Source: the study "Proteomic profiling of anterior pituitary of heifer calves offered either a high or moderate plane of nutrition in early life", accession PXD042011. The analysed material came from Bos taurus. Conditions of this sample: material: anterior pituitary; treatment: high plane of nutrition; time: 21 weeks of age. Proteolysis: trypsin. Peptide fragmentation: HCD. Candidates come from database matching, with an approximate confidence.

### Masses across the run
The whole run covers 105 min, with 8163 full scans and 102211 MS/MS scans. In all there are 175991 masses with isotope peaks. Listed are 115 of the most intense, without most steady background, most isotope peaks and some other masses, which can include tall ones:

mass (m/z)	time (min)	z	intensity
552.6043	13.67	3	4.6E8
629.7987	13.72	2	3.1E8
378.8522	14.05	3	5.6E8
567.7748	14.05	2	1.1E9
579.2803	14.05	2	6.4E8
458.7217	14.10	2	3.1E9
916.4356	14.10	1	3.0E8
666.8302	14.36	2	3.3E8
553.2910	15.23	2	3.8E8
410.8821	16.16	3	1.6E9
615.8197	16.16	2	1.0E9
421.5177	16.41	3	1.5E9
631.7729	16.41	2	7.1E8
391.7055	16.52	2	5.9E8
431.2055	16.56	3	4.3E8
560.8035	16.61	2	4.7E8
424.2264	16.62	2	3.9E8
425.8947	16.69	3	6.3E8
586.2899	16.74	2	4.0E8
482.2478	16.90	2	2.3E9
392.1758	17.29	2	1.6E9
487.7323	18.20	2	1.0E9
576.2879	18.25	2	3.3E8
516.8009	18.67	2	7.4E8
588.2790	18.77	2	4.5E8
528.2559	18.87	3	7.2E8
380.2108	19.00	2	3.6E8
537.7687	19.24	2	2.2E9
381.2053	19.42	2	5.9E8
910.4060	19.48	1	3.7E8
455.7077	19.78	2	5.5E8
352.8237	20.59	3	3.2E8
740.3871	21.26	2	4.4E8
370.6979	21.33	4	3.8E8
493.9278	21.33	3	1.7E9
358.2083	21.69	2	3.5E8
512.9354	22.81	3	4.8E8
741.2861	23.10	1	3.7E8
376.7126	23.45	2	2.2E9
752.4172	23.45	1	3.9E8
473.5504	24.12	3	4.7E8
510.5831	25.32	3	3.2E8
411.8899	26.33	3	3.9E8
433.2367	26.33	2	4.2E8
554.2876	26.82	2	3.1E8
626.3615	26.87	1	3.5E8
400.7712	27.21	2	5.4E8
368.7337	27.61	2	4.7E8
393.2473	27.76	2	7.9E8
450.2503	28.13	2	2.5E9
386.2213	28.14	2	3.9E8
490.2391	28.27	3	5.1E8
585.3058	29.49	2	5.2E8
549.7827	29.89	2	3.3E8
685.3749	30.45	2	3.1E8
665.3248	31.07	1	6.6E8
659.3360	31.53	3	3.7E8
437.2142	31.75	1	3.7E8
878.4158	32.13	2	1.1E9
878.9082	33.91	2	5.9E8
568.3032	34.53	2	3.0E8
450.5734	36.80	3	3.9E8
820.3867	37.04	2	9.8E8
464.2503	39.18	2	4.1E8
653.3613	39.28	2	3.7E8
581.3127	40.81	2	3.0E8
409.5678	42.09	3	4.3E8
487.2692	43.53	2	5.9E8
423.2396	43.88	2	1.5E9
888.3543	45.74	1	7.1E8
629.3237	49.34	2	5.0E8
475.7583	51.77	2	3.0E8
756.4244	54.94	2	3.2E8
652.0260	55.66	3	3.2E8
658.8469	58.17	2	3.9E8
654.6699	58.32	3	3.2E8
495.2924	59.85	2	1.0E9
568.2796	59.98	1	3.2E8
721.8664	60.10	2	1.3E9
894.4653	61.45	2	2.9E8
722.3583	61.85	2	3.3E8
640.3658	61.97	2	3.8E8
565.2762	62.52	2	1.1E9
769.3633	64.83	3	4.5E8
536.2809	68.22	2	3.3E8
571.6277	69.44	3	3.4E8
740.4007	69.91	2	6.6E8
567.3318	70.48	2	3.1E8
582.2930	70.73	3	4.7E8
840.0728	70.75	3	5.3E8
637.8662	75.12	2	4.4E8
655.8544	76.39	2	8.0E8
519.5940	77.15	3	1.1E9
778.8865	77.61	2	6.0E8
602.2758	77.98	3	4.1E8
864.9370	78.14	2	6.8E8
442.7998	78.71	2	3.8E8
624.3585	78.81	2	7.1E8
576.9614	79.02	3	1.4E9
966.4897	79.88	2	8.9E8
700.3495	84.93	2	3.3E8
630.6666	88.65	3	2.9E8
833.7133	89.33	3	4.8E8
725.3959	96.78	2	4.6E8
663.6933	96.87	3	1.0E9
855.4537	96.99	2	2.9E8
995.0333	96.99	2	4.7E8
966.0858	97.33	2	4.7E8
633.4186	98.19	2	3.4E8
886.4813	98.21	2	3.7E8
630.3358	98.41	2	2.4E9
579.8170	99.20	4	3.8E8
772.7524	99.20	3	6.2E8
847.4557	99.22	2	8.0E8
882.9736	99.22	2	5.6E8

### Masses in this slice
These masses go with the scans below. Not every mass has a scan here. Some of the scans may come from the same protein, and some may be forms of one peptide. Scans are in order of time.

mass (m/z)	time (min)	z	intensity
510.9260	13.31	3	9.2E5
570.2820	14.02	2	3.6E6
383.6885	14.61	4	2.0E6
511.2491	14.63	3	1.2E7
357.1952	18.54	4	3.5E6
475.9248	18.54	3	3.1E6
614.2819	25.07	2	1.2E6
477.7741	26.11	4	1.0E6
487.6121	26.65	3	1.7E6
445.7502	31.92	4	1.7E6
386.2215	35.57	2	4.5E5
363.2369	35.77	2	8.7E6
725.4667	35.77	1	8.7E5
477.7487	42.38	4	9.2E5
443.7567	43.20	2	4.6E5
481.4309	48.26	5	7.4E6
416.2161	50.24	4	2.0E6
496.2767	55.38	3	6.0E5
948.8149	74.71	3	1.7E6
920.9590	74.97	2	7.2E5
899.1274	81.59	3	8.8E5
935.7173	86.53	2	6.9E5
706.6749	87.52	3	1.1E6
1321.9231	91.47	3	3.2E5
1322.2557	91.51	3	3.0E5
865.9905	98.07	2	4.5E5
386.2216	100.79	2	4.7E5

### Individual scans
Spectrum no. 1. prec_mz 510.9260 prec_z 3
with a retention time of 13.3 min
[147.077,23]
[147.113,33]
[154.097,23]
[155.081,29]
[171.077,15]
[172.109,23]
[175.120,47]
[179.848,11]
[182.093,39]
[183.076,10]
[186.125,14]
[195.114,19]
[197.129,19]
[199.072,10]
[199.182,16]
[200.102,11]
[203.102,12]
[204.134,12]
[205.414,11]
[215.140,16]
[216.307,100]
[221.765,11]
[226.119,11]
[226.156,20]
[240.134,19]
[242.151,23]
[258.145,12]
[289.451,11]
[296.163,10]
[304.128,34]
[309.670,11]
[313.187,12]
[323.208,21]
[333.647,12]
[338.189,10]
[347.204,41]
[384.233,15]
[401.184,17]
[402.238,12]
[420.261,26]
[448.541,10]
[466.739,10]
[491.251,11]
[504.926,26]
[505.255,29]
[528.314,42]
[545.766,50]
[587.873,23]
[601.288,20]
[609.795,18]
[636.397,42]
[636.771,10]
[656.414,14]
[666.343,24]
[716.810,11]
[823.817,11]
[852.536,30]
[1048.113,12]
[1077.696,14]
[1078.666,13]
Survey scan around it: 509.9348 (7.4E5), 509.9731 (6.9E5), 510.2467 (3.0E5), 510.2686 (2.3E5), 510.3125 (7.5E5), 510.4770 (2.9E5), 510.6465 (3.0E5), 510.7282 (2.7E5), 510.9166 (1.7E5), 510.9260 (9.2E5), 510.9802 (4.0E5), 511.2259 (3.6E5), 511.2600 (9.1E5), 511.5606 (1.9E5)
Labelled peaks:
mz,ion
172.109,a2
175.120,y1
182.093,b2-H2O
183.076,b2-NH3
200.102,b2
296.163,b3-NH3
309.670,y5(2+)
313.187,b3
347.204,y3
504.926,p-H2O(3+)
505.255,p-NH3(3+)
545.766,y10(2+)
601.288,y11-NH3(2+)
609.795,y11(2+)
666.343,y12(2+)
Candidates: {"QALQASQADRDTAR": 0.99}
From: Cingulin (CGN, F1MYN2)

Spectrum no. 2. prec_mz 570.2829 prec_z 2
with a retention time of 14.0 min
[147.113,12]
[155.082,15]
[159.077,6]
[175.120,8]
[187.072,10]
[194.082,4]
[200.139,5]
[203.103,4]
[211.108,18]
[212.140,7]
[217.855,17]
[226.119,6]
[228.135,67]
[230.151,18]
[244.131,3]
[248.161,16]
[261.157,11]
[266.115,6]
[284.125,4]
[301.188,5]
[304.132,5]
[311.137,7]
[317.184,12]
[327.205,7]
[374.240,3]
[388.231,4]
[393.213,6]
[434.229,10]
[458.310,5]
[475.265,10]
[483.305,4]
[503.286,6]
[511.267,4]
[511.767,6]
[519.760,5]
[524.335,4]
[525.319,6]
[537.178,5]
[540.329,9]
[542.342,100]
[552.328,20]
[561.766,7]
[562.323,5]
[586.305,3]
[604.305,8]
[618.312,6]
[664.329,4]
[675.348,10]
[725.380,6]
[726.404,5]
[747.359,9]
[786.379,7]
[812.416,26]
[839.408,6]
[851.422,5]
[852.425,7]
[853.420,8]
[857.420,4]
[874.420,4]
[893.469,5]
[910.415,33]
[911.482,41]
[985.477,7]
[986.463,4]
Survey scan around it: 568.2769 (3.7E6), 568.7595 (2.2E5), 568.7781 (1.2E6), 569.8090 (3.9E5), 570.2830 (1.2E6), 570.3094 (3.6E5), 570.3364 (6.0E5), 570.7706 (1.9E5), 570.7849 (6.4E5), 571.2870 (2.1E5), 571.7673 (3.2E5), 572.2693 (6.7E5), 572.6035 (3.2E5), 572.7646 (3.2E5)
Labelled peaks:
mz,ion
147.113,y1
212.140,b2-H2O
230.151,b2
244.131,y2-NH3
261.157,y2
374.240,y3
393.213,b3
503.286,y4
519.760,y8(2+)
561.766,p-NH3(2+)
618.312,y5
747.359,y6
910.415,y7
Candidates: {"TKYEDEINK": 0.99}
From: KRT4 protein (KRT4, A4IFP2)

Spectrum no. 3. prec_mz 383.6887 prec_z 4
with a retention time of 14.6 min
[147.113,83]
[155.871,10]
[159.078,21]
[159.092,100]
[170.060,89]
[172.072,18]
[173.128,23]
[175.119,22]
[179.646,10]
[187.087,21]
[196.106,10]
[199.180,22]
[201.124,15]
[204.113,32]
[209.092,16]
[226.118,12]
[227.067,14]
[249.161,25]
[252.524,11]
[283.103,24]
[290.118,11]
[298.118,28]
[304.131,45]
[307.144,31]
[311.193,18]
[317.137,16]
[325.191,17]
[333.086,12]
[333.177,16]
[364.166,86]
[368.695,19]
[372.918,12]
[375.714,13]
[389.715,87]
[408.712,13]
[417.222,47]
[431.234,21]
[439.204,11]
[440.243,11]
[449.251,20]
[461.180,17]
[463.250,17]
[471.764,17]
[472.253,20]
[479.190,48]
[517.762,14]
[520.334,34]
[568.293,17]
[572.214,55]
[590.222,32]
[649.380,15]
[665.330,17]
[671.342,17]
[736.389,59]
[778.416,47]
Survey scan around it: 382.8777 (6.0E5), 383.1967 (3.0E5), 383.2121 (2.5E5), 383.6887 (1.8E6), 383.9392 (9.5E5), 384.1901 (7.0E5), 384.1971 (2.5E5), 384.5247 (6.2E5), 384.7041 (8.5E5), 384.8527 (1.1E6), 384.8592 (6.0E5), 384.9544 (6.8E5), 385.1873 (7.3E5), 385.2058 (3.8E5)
Labelled peaks:
mz,ion
147.113,y1
199.180,a2
290.118,y2-NH3
304.131,y5(2+)
307.144,y2
325.191,b5(2+)
333.086,internal-DGC(+57.02)
364.166,y3
389.715,b6(2+)
461.180,y4-H2O
463.250,b7(2+)
479.190,y4
520.334,b4
590.222,y5-NH3
649.380,b5
778.416,b6
Candidates: {"ILRHEEFQDGC(+57.02)K": 0.99}
From: Glyoxalase domain containing 4 (GLOD4, A0ABI0P357)

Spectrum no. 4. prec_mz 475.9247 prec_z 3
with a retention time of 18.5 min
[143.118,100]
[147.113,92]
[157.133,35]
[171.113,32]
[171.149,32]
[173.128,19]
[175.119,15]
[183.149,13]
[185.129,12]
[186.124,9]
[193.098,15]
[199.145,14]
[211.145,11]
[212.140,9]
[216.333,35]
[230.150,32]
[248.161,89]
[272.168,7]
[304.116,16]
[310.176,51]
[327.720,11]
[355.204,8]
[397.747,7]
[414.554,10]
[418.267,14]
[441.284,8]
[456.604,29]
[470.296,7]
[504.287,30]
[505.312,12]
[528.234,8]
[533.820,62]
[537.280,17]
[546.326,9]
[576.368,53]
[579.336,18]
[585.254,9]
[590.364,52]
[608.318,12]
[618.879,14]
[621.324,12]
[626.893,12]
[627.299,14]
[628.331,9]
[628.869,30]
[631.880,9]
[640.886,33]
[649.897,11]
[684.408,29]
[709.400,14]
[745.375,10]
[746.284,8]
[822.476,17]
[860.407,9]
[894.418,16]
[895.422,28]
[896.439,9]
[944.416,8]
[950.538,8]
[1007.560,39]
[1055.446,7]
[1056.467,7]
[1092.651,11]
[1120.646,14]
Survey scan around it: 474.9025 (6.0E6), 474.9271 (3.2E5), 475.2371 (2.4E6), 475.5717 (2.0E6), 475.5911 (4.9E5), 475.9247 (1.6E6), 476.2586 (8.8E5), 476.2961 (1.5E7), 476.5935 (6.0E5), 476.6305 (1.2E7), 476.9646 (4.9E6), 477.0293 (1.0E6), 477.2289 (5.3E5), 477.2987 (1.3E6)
Labelled peaks:
mz,ion
157.133,a2
175.119,y1
185.129,b2
414.554,y12(3+)
537.280,y5
608.318,y6
621.324,y12(2+)
745.375,y7
860.407,y8
Candidates: {"AIPGKVDHATGFGR": 0.90}
From: Glyoxalase domain containing 4 (GLOD4, A0ABI0P357)

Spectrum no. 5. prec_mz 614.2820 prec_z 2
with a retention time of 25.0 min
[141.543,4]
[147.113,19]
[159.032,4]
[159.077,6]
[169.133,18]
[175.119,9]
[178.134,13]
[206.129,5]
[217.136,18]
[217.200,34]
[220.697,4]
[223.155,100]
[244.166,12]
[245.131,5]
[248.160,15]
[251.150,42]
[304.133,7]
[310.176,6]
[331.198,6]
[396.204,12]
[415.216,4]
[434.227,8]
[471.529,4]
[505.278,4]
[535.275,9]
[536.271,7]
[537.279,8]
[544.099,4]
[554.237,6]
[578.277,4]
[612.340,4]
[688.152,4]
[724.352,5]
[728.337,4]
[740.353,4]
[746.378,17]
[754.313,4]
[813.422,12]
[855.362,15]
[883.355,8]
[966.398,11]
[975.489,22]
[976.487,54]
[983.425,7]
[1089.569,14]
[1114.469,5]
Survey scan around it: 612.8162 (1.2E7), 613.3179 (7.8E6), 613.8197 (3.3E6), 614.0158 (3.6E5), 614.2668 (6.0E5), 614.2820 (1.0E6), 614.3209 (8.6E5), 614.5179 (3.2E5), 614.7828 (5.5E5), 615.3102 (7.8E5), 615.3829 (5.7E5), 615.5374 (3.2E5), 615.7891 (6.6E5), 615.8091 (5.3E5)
Labelled peaks:
mz,ion
147.113,y1
217.136,a2
245.131,b2
310.176,y2
554.237,y4
740.353,y6
855.362,y7
966.398,y8-NH3
983.425,y8
1114.469,y9
Candidates: {"IMQDSVEDYK": 0.99}
From: KRT4 protein (KRT4, A4IFP2)
Probably co-isolated: DSREHEEPTTSEMAEETYSPK, charge 4, m/z 614.02; its peaks: y2 244.166, y3 331.198, y6 724.352, b6 754.313, b7 883.355

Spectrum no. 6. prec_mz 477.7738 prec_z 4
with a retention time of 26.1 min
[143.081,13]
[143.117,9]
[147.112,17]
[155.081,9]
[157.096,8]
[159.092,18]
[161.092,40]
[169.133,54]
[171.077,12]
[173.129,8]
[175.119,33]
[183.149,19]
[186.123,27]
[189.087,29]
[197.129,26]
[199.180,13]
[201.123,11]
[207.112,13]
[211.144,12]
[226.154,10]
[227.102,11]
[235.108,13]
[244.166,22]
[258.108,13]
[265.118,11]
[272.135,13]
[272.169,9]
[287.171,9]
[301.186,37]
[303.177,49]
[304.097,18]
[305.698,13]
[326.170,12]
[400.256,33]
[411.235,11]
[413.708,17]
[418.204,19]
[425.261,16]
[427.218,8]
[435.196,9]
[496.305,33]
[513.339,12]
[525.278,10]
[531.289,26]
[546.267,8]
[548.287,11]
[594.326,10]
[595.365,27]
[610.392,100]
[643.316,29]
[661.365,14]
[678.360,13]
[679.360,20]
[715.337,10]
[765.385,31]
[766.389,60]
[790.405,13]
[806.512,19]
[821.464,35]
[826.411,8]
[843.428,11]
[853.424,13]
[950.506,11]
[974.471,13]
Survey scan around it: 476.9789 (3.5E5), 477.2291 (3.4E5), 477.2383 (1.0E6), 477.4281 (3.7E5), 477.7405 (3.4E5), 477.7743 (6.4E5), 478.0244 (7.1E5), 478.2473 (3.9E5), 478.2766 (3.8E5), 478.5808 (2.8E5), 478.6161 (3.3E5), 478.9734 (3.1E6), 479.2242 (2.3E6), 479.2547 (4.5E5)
Labelled peaks:
mz,ion
147.112,y1
226.154,y2-H2O
244.166,y2
301.186,y3
305.698,y6(2+)
400.256,y4
413.708,b7-NH3(2+)
496.305,y5-NH3
513.339,y5
610.392,y6
806.512,y8
826.411,b7-NH3
843.428,b7
974.471,b8
Candidates: {"KLRNESDMKPVPIVGPK": 0.99}
From: Saccharopine dehydrogenase-like oxidoreductase (SCCPDH, Q3T067)
Probably co-isolated: TSSFLDQR, charge 2, m/z 477.24; its peaks: y1 175.119, b2 189.087, y2 303.177, y3 418.204, y4 531.289, y5 678.360, y6 765.385

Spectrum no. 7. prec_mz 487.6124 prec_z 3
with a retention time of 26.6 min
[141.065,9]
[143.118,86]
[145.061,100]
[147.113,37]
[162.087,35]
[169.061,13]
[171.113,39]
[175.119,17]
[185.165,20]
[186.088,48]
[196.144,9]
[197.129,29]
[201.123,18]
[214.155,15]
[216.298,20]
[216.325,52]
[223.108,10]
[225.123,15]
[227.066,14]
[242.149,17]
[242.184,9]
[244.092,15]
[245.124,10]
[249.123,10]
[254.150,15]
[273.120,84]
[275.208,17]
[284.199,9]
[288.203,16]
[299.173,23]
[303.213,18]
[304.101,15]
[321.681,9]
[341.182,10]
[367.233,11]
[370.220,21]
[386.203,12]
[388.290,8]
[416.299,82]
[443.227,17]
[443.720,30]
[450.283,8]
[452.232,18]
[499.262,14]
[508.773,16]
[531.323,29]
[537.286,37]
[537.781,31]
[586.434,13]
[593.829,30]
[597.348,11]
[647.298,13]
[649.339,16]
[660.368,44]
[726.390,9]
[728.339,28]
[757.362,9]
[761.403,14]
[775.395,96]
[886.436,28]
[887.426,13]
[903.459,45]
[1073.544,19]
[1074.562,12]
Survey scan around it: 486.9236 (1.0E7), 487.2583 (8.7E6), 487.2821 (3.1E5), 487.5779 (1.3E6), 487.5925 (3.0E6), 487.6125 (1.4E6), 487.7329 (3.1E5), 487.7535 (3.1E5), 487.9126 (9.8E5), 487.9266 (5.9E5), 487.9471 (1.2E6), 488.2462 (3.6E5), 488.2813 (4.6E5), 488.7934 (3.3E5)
Labelled peaks:
mz,ion
147.113,y1
275.208,y2
370.220,b4
388.290,y3
499.262,b5
586.434,y5
649.339,b12-NH3(2+)
728.339,b7
1073.544,b10
1074.562,y9-NH3
Candidates: {"RAAAENDFVVLKK": 0.90}
From: KRT4 protein (KRT4, A4IFP2)
Probably co-isolated: SGQLGLQDEDLRK, charge 3, m/z 486.92; its peaks: b2 145.061, b3 273.120, y2 303.213, b4 386.203, y3 416.299, b5 443.227, y4 531.323, y5 660.368, y6 775.395, y7 903.459

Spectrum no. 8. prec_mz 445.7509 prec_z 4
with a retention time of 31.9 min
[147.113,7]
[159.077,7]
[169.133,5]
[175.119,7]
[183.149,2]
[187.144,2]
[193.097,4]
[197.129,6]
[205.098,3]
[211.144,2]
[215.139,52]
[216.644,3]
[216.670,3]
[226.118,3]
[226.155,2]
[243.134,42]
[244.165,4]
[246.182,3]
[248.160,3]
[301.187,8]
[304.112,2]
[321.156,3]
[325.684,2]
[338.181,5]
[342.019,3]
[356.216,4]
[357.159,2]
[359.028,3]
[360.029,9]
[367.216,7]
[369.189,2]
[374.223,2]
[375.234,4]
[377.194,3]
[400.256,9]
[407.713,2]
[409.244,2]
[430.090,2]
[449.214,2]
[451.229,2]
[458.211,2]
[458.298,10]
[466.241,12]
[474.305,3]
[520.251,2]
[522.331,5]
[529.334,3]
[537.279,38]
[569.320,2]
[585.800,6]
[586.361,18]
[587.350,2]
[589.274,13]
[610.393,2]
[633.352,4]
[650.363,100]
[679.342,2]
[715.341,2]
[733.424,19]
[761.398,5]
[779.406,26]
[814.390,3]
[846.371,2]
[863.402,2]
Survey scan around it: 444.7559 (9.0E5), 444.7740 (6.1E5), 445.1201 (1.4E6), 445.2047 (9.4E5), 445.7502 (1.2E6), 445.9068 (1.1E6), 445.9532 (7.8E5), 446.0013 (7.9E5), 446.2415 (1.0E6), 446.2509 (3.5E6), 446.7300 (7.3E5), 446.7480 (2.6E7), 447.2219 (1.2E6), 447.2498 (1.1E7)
Against scan 6, the neutral mass is about 128.09 Da lighter. Recurring here: that scan's y1, y2, y3, y4 and y6. Moved by the same mass: that scan's b7 to 715.341 (b6 here), b8 to 846.371 (b7 here).
Labelled peaks:
mz,ion
147.113,y1
226.155,y2-H2O
244.165,y2
301.187,y3
400.256,y4
585.800,b10(2+)
610.393,y6
715.341,b6
846.371,b7
Candidates: {"LRNESDMKPVPIVGPK": 0.90}
From: Saccharopine dehydrogenase-like oxidoreductase (SCCPDH, Q3T067)

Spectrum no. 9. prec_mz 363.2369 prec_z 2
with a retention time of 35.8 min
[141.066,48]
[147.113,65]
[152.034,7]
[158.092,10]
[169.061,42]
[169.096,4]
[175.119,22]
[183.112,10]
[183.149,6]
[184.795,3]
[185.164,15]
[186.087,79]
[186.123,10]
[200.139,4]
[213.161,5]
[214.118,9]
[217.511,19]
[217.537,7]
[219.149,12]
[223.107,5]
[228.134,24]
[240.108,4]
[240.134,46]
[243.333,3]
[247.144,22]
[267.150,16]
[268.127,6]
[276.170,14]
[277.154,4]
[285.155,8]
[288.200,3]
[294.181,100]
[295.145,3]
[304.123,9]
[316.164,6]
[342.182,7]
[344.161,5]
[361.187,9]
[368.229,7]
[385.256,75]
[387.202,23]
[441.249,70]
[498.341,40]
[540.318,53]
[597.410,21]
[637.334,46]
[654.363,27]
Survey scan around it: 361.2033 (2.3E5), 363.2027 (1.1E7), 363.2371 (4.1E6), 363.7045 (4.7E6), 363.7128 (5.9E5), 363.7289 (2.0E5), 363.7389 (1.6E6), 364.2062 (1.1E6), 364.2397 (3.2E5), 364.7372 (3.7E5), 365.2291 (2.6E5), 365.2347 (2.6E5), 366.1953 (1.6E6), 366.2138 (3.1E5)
Labelled peaks:
mz,ion
158.092,y1-NH3
175.119,y1
200.139,a3
228.134,b3
288.200,y2
368.229,y3-NH3
385.256,y3
498.341,y4
597.410,y5
Candidates: {"GAVLPIR": 0.85}
From: S-adenosylmethionine synthase (MAT2A, A7E3T7)

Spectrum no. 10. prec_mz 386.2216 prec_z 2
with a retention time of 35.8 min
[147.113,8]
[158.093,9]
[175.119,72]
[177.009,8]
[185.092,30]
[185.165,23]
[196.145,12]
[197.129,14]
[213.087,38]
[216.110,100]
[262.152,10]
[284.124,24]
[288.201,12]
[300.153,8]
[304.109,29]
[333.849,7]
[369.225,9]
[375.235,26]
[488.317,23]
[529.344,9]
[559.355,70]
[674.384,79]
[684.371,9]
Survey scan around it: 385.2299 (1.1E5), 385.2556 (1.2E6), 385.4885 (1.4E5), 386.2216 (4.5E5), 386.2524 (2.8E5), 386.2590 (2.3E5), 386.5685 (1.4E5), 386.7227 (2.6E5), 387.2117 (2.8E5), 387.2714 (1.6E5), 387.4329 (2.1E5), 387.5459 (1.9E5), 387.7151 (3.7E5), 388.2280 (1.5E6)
Labelled peaks:
mz,ion
158.093,y1-NH3
175.119,y1
185.092,a2
213.087,b2
284.124,b3
288.201,y2
488.317,y4
559.355,y5
Candidates: {"DPASLLR": 0.85}
From: Transmembrane glycoprotein NMB (GPNMB, A0AAA9T0T2)

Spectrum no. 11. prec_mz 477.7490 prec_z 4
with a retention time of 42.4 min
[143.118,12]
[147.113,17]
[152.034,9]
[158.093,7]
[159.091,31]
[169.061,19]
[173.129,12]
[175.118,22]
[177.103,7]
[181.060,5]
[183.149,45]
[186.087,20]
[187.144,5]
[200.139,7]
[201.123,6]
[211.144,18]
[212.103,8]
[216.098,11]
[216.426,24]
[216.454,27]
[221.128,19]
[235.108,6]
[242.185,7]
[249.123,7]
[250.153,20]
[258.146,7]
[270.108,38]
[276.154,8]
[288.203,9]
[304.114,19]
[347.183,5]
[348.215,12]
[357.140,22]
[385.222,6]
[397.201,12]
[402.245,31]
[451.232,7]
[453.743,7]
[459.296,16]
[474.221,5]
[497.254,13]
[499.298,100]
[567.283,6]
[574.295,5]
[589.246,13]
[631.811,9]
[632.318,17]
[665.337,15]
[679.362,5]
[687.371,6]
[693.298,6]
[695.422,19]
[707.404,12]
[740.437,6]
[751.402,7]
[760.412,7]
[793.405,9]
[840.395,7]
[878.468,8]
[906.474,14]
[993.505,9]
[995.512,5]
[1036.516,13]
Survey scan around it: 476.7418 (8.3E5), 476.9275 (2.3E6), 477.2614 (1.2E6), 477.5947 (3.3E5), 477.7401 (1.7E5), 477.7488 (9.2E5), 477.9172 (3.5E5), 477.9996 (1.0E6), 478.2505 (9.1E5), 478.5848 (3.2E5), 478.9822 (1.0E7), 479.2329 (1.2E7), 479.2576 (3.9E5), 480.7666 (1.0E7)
Labelled peaks:
mz,ion
158.093,y1-NH3
175.118,y1
250.153,y4(2+)
270.108,internal-PGD
288.203,y2
357.140,internal-SPGD
385.222,y3-NH3
397.201,b6(2+)
402.245,y3
453.743,b7(2+)
497.254,b8(2+)
499.298,y4
574.295,b10(2+)
631.811,b11(2+)
665.337,b5
906.474,b7
993.505,b8
Candidates: {"IEREHQISPGDFPNLR": 0.99}
From: EH domain-containing protein 1 (EHD1, Q5E9R3)

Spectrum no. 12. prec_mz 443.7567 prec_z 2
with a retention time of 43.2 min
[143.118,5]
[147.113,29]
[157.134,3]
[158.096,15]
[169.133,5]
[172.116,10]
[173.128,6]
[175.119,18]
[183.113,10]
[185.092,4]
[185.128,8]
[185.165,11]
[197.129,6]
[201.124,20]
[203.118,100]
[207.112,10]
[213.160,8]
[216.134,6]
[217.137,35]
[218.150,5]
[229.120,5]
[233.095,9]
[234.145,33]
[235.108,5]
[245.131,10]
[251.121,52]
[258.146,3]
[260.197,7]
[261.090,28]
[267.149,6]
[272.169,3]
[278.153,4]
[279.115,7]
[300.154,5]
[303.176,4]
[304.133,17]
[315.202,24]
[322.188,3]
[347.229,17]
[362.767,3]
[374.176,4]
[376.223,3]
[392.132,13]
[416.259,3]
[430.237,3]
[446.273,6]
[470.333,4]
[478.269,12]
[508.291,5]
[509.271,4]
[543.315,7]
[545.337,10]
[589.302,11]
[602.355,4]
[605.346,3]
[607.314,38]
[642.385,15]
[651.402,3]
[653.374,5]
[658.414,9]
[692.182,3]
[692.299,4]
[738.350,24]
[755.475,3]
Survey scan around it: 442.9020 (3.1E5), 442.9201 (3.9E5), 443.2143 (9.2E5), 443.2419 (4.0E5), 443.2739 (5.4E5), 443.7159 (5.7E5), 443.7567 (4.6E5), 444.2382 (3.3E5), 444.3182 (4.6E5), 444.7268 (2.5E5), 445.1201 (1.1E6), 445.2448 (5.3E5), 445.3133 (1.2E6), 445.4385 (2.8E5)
Labelled peaks:
mz,ion
147.113,y1
201.124,y2-NH3
217.137,a2
218.150,y2
245.131,b2
315.202,y3
430.237,y4
543.315,y5
642.385,y6
755.475,y7
Candidates: {"MLVIDPAK": 0.85, "MLVLDPAK": 0.15}
From: Stress-activated protein kinase JNK (MAPK10, A0A3Q1LRM6)
Probably co-isolated: FMEMLSK, charge 2, m/z 443.21; its peaks: y2 234.145, b2 279.115, y3 347.229, y4 478.269, y5 607.314, y6 738.350

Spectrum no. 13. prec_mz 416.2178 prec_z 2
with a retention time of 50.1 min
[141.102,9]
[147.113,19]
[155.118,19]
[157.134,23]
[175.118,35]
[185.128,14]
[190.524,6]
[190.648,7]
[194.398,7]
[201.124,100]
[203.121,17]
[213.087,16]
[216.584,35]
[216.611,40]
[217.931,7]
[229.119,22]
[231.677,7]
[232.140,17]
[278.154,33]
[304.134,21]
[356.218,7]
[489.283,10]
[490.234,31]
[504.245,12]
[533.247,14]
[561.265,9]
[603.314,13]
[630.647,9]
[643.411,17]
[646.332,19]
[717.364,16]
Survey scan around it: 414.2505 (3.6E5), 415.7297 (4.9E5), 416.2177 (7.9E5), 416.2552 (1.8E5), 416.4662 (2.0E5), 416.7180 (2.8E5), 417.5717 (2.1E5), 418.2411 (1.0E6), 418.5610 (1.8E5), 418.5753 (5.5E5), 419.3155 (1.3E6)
Labelled peaks:
mz,ion
147.113,y1
201.124,a2
229.119,b2
278.154,y2
490.234,y4
603.314,y5
Candidates: {"DLLPDMK": 0.50}
From: RNASET2 protein (RNASET2, Q0III8), if the peptide is right

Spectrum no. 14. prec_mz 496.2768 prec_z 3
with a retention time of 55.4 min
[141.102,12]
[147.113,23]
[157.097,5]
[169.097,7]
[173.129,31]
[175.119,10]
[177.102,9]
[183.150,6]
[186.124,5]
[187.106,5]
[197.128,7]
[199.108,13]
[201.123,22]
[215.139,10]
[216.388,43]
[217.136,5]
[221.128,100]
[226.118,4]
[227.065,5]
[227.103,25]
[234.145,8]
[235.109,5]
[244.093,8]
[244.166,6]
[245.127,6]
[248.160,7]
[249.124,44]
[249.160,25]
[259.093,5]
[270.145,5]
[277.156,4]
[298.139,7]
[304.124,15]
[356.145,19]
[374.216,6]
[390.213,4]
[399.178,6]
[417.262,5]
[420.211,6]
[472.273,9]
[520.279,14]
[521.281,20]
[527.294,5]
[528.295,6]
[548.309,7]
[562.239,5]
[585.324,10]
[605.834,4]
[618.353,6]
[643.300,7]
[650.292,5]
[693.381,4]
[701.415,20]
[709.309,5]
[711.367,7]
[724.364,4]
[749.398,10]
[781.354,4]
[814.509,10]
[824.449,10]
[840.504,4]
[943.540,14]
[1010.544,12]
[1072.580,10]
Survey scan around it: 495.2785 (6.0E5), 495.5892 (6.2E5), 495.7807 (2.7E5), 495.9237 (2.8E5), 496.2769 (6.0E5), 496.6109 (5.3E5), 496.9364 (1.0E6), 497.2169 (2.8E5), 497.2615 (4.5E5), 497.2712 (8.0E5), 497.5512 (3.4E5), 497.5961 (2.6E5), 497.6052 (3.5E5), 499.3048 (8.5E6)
Labelled peaks:
mz,ion
147.113,y1
234.145,y2
249.160,a2
277.156,b2
420.211,y4
548.309,y5
605.834,y11(2+)
711.367,y6
824.449,y7
1010.544,y9
Candidates: {"LYSLSVLYKGESK": 0.90}
From: Synaptobrevin homolog YKT6 (YKT6, Q3T000)
Probably co-isolated: HNFYFMEMNTR, charge 3, m/z 497.22; its peaks: y1 175.119, y3 390.213, b3 399.178, b4 562.239, y5 650.292, b5 709.309

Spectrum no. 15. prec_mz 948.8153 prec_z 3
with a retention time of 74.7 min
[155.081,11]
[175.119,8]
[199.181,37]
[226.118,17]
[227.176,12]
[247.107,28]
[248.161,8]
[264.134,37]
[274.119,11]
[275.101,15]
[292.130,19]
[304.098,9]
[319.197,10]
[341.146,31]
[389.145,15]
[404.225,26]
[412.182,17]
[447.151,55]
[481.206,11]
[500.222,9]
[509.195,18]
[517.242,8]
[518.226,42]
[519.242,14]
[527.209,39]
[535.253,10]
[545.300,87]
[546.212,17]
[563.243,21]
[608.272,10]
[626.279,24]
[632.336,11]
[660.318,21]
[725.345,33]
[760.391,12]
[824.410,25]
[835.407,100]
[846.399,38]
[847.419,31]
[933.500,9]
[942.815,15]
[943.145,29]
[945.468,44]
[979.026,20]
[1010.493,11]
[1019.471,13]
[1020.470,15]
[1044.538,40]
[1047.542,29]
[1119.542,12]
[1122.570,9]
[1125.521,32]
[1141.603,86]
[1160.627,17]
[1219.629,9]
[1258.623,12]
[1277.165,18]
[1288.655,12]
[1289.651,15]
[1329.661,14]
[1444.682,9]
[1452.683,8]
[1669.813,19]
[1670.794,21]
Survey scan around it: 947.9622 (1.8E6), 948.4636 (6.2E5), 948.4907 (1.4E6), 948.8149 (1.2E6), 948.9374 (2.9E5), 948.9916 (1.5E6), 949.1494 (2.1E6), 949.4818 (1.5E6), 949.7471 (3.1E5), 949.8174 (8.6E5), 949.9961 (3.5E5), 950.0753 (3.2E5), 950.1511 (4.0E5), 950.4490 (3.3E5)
Labelled peaks: none
Candidates: unassigned
Some peaks fit a peptide that may have been co-isolated: IIPGADADVVVWDPEATK, charge 2, m/z 948.49; its peaks: b2 227.176, y2 248.161, y3 319.197, y6 660.318, y7 846.399, y8 945.468, y9 1044.538, y11 1258.623, y12 1329.661, y16 1669.813

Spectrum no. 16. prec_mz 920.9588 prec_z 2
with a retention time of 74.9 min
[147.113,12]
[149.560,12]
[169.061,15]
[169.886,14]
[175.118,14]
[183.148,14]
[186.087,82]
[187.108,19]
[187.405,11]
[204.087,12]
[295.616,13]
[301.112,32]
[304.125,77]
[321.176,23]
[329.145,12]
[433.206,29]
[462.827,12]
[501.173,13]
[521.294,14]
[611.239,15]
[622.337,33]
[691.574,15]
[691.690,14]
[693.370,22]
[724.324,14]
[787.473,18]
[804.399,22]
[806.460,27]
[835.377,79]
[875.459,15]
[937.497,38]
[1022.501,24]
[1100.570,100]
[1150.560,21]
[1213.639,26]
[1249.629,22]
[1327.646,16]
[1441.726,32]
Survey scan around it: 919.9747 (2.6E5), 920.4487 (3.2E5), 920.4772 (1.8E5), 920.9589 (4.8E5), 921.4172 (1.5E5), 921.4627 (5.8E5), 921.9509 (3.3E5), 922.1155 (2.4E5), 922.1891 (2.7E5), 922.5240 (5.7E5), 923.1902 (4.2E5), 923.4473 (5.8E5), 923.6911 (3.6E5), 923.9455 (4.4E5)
Labelled peaks:
mz,ion
147.113,y1
169.061,b2-NH3
186.087,b2
187.108,internal-VS
301.112,b3
321.176,y3
329.145,internal-DVN
521.294,y5
611.239,b6-NH3
622.337,y6
693.370,y7
724.324,b7-NH3
806.460,y8
937.497,y9
1100.570,y10
1213.639,y11
1441.726,y13
Candidates: {"NADVNNIYMLATTVSSK": 0.99}
From: PGM2L1 protein (PGM2L1, A5PKH8)

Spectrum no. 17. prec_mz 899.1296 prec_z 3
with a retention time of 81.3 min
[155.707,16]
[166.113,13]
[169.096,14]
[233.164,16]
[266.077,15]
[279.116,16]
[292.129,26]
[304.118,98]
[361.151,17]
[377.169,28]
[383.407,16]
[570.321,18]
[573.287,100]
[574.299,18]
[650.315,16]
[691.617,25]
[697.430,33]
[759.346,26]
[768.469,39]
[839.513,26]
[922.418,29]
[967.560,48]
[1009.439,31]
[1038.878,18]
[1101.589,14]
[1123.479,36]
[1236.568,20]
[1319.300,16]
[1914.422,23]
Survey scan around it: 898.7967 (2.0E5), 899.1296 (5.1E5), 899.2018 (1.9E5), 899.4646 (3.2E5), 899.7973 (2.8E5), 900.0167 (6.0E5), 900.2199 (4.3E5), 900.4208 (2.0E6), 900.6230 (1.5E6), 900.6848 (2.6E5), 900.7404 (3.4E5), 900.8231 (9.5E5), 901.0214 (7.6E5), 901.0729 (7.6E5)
Labelled peaks: none
Candidates: no peptide assigned

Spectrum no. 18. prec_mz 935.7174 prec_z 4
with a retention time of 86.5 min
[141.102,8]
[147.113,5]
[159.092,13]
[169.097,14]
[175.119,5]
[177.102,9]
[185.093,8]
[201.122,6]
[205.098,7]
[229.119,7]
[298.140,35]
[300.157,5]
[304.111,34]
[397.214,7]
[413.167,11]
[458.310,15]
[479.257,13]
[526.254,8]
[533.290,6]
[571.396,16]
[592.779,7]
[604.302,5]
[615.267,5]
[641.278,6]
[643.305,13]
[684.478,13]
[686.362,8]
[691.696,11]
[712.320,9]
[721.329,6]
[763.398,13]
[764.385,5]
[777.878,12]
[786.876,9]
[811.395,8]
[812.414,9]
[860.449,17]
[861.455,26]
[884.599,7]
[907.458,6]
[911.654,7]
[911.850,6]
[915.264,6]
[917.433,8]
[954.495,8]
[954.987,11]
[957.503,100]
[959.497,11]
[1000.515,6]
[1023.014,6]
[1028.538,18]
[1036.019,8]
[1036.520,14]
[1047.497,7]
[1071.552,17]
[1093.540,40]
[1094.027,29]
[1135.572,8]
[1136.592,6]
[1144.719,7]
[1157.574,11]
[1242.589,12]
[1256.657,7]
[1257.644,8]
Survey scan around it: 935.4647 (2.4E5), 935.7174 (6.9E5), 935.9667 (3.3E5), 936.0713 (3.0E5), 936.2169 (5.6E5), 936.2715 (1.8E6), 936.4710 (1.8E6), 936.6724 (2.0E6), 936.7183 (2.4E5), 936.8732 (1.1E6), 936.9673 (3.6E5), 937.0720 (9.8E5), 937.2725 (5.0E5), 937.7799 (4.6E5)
Labelled peaks:
mz,ion
147.113,y1
159.092,imm W
298.140,internal-PAE
300.157,internal-DAL
413.167,internal-DPAE
479.257,y8(2+)
526.254,internal-PAEVE
763.398,y6
860.449,y7
861.455,b15(2+)
954.495,b16(2+)
957.503,y8
1028.538,y9
1036.019,b17(2+)
1036.520,b17(2+) iso1
1093.540,b18(2+)
1135.572,b10
1157.574,y10
1256.657,y11
Candidates: {"RISVDDALQHPYINVWYDPAEVEAPPPQIYDK picked at isotope +1": 0.85}
From: Stress-activated protein kinase JNK (MAPK10, A0A3Q1LRM6)

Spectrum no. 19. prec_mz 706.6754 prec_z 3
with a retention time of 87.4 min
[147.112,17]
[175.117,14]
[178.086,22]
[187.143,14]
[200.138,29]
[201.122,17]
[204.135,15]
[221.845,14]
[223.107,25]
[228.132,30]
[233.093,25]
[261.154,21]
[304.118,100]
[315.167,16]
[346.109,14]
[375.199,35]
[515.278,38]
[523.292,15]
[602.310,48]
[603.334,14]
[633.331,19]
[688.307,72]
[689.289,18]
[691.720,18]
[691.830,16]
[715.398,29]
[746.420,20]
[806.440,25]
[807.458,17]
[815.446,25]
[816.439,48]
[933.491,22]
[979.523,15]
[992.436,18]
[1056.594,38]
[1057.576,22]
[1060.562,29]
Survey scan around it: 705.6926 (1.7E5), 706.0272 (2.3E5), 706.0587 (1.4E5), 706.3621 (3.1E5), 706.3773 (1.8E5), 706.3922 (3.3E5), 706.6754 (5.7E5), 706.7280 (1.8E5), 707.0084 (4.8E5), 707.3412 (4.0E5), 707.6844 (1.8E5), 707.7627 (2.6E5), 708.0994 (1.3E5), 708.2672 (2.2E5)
Labelled peaks:
mz,ion
147.112,y1
204.135,y2
515.278,y5
602.310,y6
715.398,y7
816.439,y8
979.523,y9
992.436,b8
Candidates: {"DKPMYDEIFYTLSPVDGK": 0.90}
From: a variant or close relative of EH domain-containing protein 1 (EHD1, Q5E9R3)

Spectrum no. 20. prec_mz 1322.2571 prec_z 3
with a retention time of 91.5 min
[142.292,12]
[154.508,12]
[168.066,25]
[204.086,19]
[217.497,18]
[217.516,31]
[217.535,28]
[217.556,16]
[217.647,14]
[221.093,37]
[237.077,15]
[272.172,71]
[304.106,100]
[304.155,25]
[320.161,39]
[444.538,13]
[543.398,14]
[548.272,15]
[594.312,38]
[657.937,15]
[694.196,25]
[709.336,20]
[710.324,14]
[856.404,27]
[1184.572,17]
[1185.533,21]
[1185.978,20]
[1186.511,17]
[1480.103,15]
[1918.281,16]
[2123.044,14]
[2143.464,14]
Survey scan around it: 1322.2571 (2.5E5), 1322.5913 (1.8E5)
Labelled peaks:
mz,ion
221.093,b2
272.172,y2
320.161,b3
548.272,b5
594.312,y5
709.336,y6
856.404,y7
1184.572,y10
Candidates: {"YGVLDTNIENMELTPLEQDDEEDDNTLFDANHPR picked at isotope +2": 0.90}
From: Transmembrane protein 157 (FAM174A, G3MYS9)

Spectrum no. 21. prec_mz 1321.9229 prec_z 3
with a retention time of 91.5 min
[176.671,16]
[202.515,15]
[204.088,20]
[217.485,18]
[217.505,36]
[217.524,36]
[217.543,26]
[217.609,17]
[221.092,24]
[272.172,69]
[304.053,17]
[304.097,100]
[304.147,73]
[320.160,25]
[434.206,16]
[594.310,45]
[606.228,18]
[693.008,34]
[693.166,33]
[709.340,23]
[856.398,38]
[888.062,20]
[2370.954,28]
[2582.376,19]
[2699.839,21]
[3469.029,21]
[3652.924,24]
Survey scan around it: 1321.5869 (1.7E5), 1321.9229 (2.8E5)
Labelled peaks:
mz,ion
221.092,b2
272.172,y2
320.160,b3
594.310,y5
709.340,y6
856.398,y7
Candidates: {"YGVLDTNIENMELTPLEQDDEEDDNTLFDANHPR picked at isotope +1": 0.60}
From: Transmembrane protein 157 (FAM174A, G3MYS9), if the peptide is right

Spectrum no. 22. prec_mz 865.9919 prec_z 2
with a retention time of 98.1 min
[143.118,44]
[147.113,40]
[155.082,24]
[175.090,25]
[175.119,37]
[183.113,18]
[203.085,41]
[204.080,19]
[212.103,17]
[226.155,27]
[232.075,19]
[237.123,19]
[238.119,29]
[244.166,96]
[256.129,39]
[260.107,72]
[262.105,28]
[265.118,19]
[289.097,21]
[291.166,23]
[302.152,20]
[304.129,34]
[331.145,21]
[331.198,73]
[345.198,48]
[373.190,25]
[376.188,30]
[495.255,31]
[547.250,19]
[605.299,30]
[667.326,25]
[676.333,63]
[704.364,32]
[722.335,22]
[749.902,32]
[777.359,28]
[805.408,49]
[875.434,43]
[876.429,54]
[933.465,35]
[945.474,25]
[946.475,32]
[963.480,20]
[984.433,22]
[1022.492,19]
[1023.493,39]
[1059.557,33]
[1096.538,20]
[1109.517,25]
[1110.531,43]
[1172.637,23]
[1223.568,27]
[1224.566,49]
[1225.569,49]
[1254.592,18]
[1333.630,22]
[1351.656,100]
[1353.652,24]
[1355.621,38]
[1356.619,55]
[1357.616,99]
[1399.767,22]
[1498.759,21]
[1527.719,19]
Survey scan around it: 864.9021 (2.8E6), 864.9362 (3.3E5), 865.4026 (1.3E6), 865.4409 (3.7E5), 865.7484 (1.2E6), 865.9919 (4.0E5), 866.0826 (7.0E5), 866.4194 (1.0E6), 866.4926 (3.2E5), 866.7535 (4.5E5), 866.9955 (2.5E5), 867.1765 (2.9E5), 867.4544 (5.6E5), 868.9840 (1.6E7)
Labelled peaks: none
Candidates: no peptide assigned

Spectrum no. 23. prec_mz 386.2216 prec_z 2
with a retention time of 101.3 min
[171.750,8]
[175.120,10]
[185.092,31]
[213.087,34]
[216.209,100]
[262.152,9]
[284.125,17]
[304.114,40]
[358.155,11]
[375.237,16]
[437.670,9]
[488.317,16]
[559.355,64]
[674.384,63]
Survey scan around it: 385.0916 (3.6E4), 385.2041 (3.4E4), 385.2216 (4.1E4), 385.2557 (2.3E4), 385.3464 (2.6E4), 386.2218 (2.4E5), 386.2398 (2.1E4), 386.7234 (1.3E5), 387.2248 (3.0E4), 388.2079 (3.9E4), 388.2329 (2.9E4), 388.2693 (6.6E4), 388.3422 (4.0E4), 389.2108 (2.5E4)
Same precursor as scan 10, but 65 min later. Recurring here: that scan's b2, b3, y1, y4 and y5.
Labelled peaks:
mz,ion
175.120,y1
185.092,a2
213.087,b2
284.125,b3
488.317,y4
559.355,y5
Candidates: {"DPASLLR": 0.65}
From: Transmembrane glycoprotein NMB (GPNMB, A0AAA9T0T2), if the peptide is right

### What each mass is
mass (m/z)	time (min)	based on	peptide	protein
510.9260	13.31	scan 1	QALQASQADRDTAR	CGN
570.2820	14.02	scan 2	TKYEDEINK	KRT4
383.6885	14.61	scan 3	ILRHEEFQDGC(+57.02)K	GLOD4
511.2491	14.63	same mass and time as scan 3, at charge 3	ILRHEEFQDGC(+57.02)K	GLOD4
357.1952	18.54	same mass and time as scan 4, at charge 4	AIPGKVDHATGFGR	GLOD4
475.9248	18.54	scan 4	AIPGKVDHATGFGR	GLOD4
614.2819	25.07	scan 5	IMQDSVEDYK	KRT4
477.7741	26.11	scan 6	KLRNESDMKPVPIVGPK	SCCPDH
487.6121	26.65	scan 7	RAAAENDFVVLKK	KRT4
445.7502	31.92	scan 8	LRNESDMKPVPIVGPK	SCCPDH
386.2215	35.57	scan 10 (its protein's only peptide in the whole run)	DPASLLR	GPNMB (rests on one peptide)
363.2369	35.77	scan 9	GAVLPIR	MAT2A
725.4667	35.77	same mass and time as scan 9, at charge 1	GAVLPIR	MAT2A
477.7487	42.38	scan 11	IEREHQISPGDFPNLR	EHD1
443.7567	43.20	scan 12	MLVIDPAK	MAPK10
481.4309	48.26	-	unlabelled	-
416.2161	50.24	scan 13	DLLPDMK (only a guess)	RNASET2, if the peptide is right
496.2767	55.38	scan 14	LYSLSVLYKGESK	YKT6
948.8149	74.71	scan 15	unlabelled	-
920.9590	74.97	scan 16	NADVNNIYMLATTVSSK	PGM2L1
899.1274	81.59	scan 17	unlabelled	-
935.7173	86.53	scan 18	RISVDDALQHPYINVWYDPAEVEAPPPQIYDK picked at isotope +1	MAPK10
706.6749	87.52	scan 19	DKPMYDEIFYTLSPVDGK	a variant or close relative of EHD1
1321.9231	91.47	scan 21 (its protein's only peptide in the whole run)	YGVLDTNIENMELTPLEQDDEEDDNTLFDANHPR picked at isotope +1 (uncertain)	FAM174A, if the peptide is right (rests on one peptide)
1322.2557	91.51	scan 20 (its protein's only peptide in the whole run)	YGVLDTNIENMELTPLEQDDEEDDNTLFDANHPR picked at isotope +2	FAM174A (rests on one peptide)
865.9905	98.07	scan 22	unlabelled	-
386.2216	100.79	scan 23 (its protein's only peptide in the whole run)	DPASLLR (uncertain)	GPNMB, if the peptide is right (rests on one peptide)

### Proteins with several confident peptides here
- Scans 2, 5 and 7: 3 peptides of KRT4 protein (KRT4, A4IFP2). These scans cover residues 225-256 of its 549 residues.
- Scans 3 and 4: 2 peptides of Glyoxalase domain containing 4 (GLOD4, A0ABI0P357). These scans cover residues 68-79 and 225-238 of its 335 residues.
- Scans 6 and 8: 2 peptides of Saccharopine dehydrogenase-like oxidoreductase (SCCPDH, Q3T067). These scans cover residues 212-228 of its 429 residues.
- Scans 11 and 19: 2 peptides of EH domain-containing protein 1 (EHD1, Q5E9R3) or of its close relatives.
- Scans 12 and 18: 2 peptides of Stress-activated protein kinase JNK (MAPK10, A0A3Q1LRM6). These scans cover residues 342-381 of its 467 residues.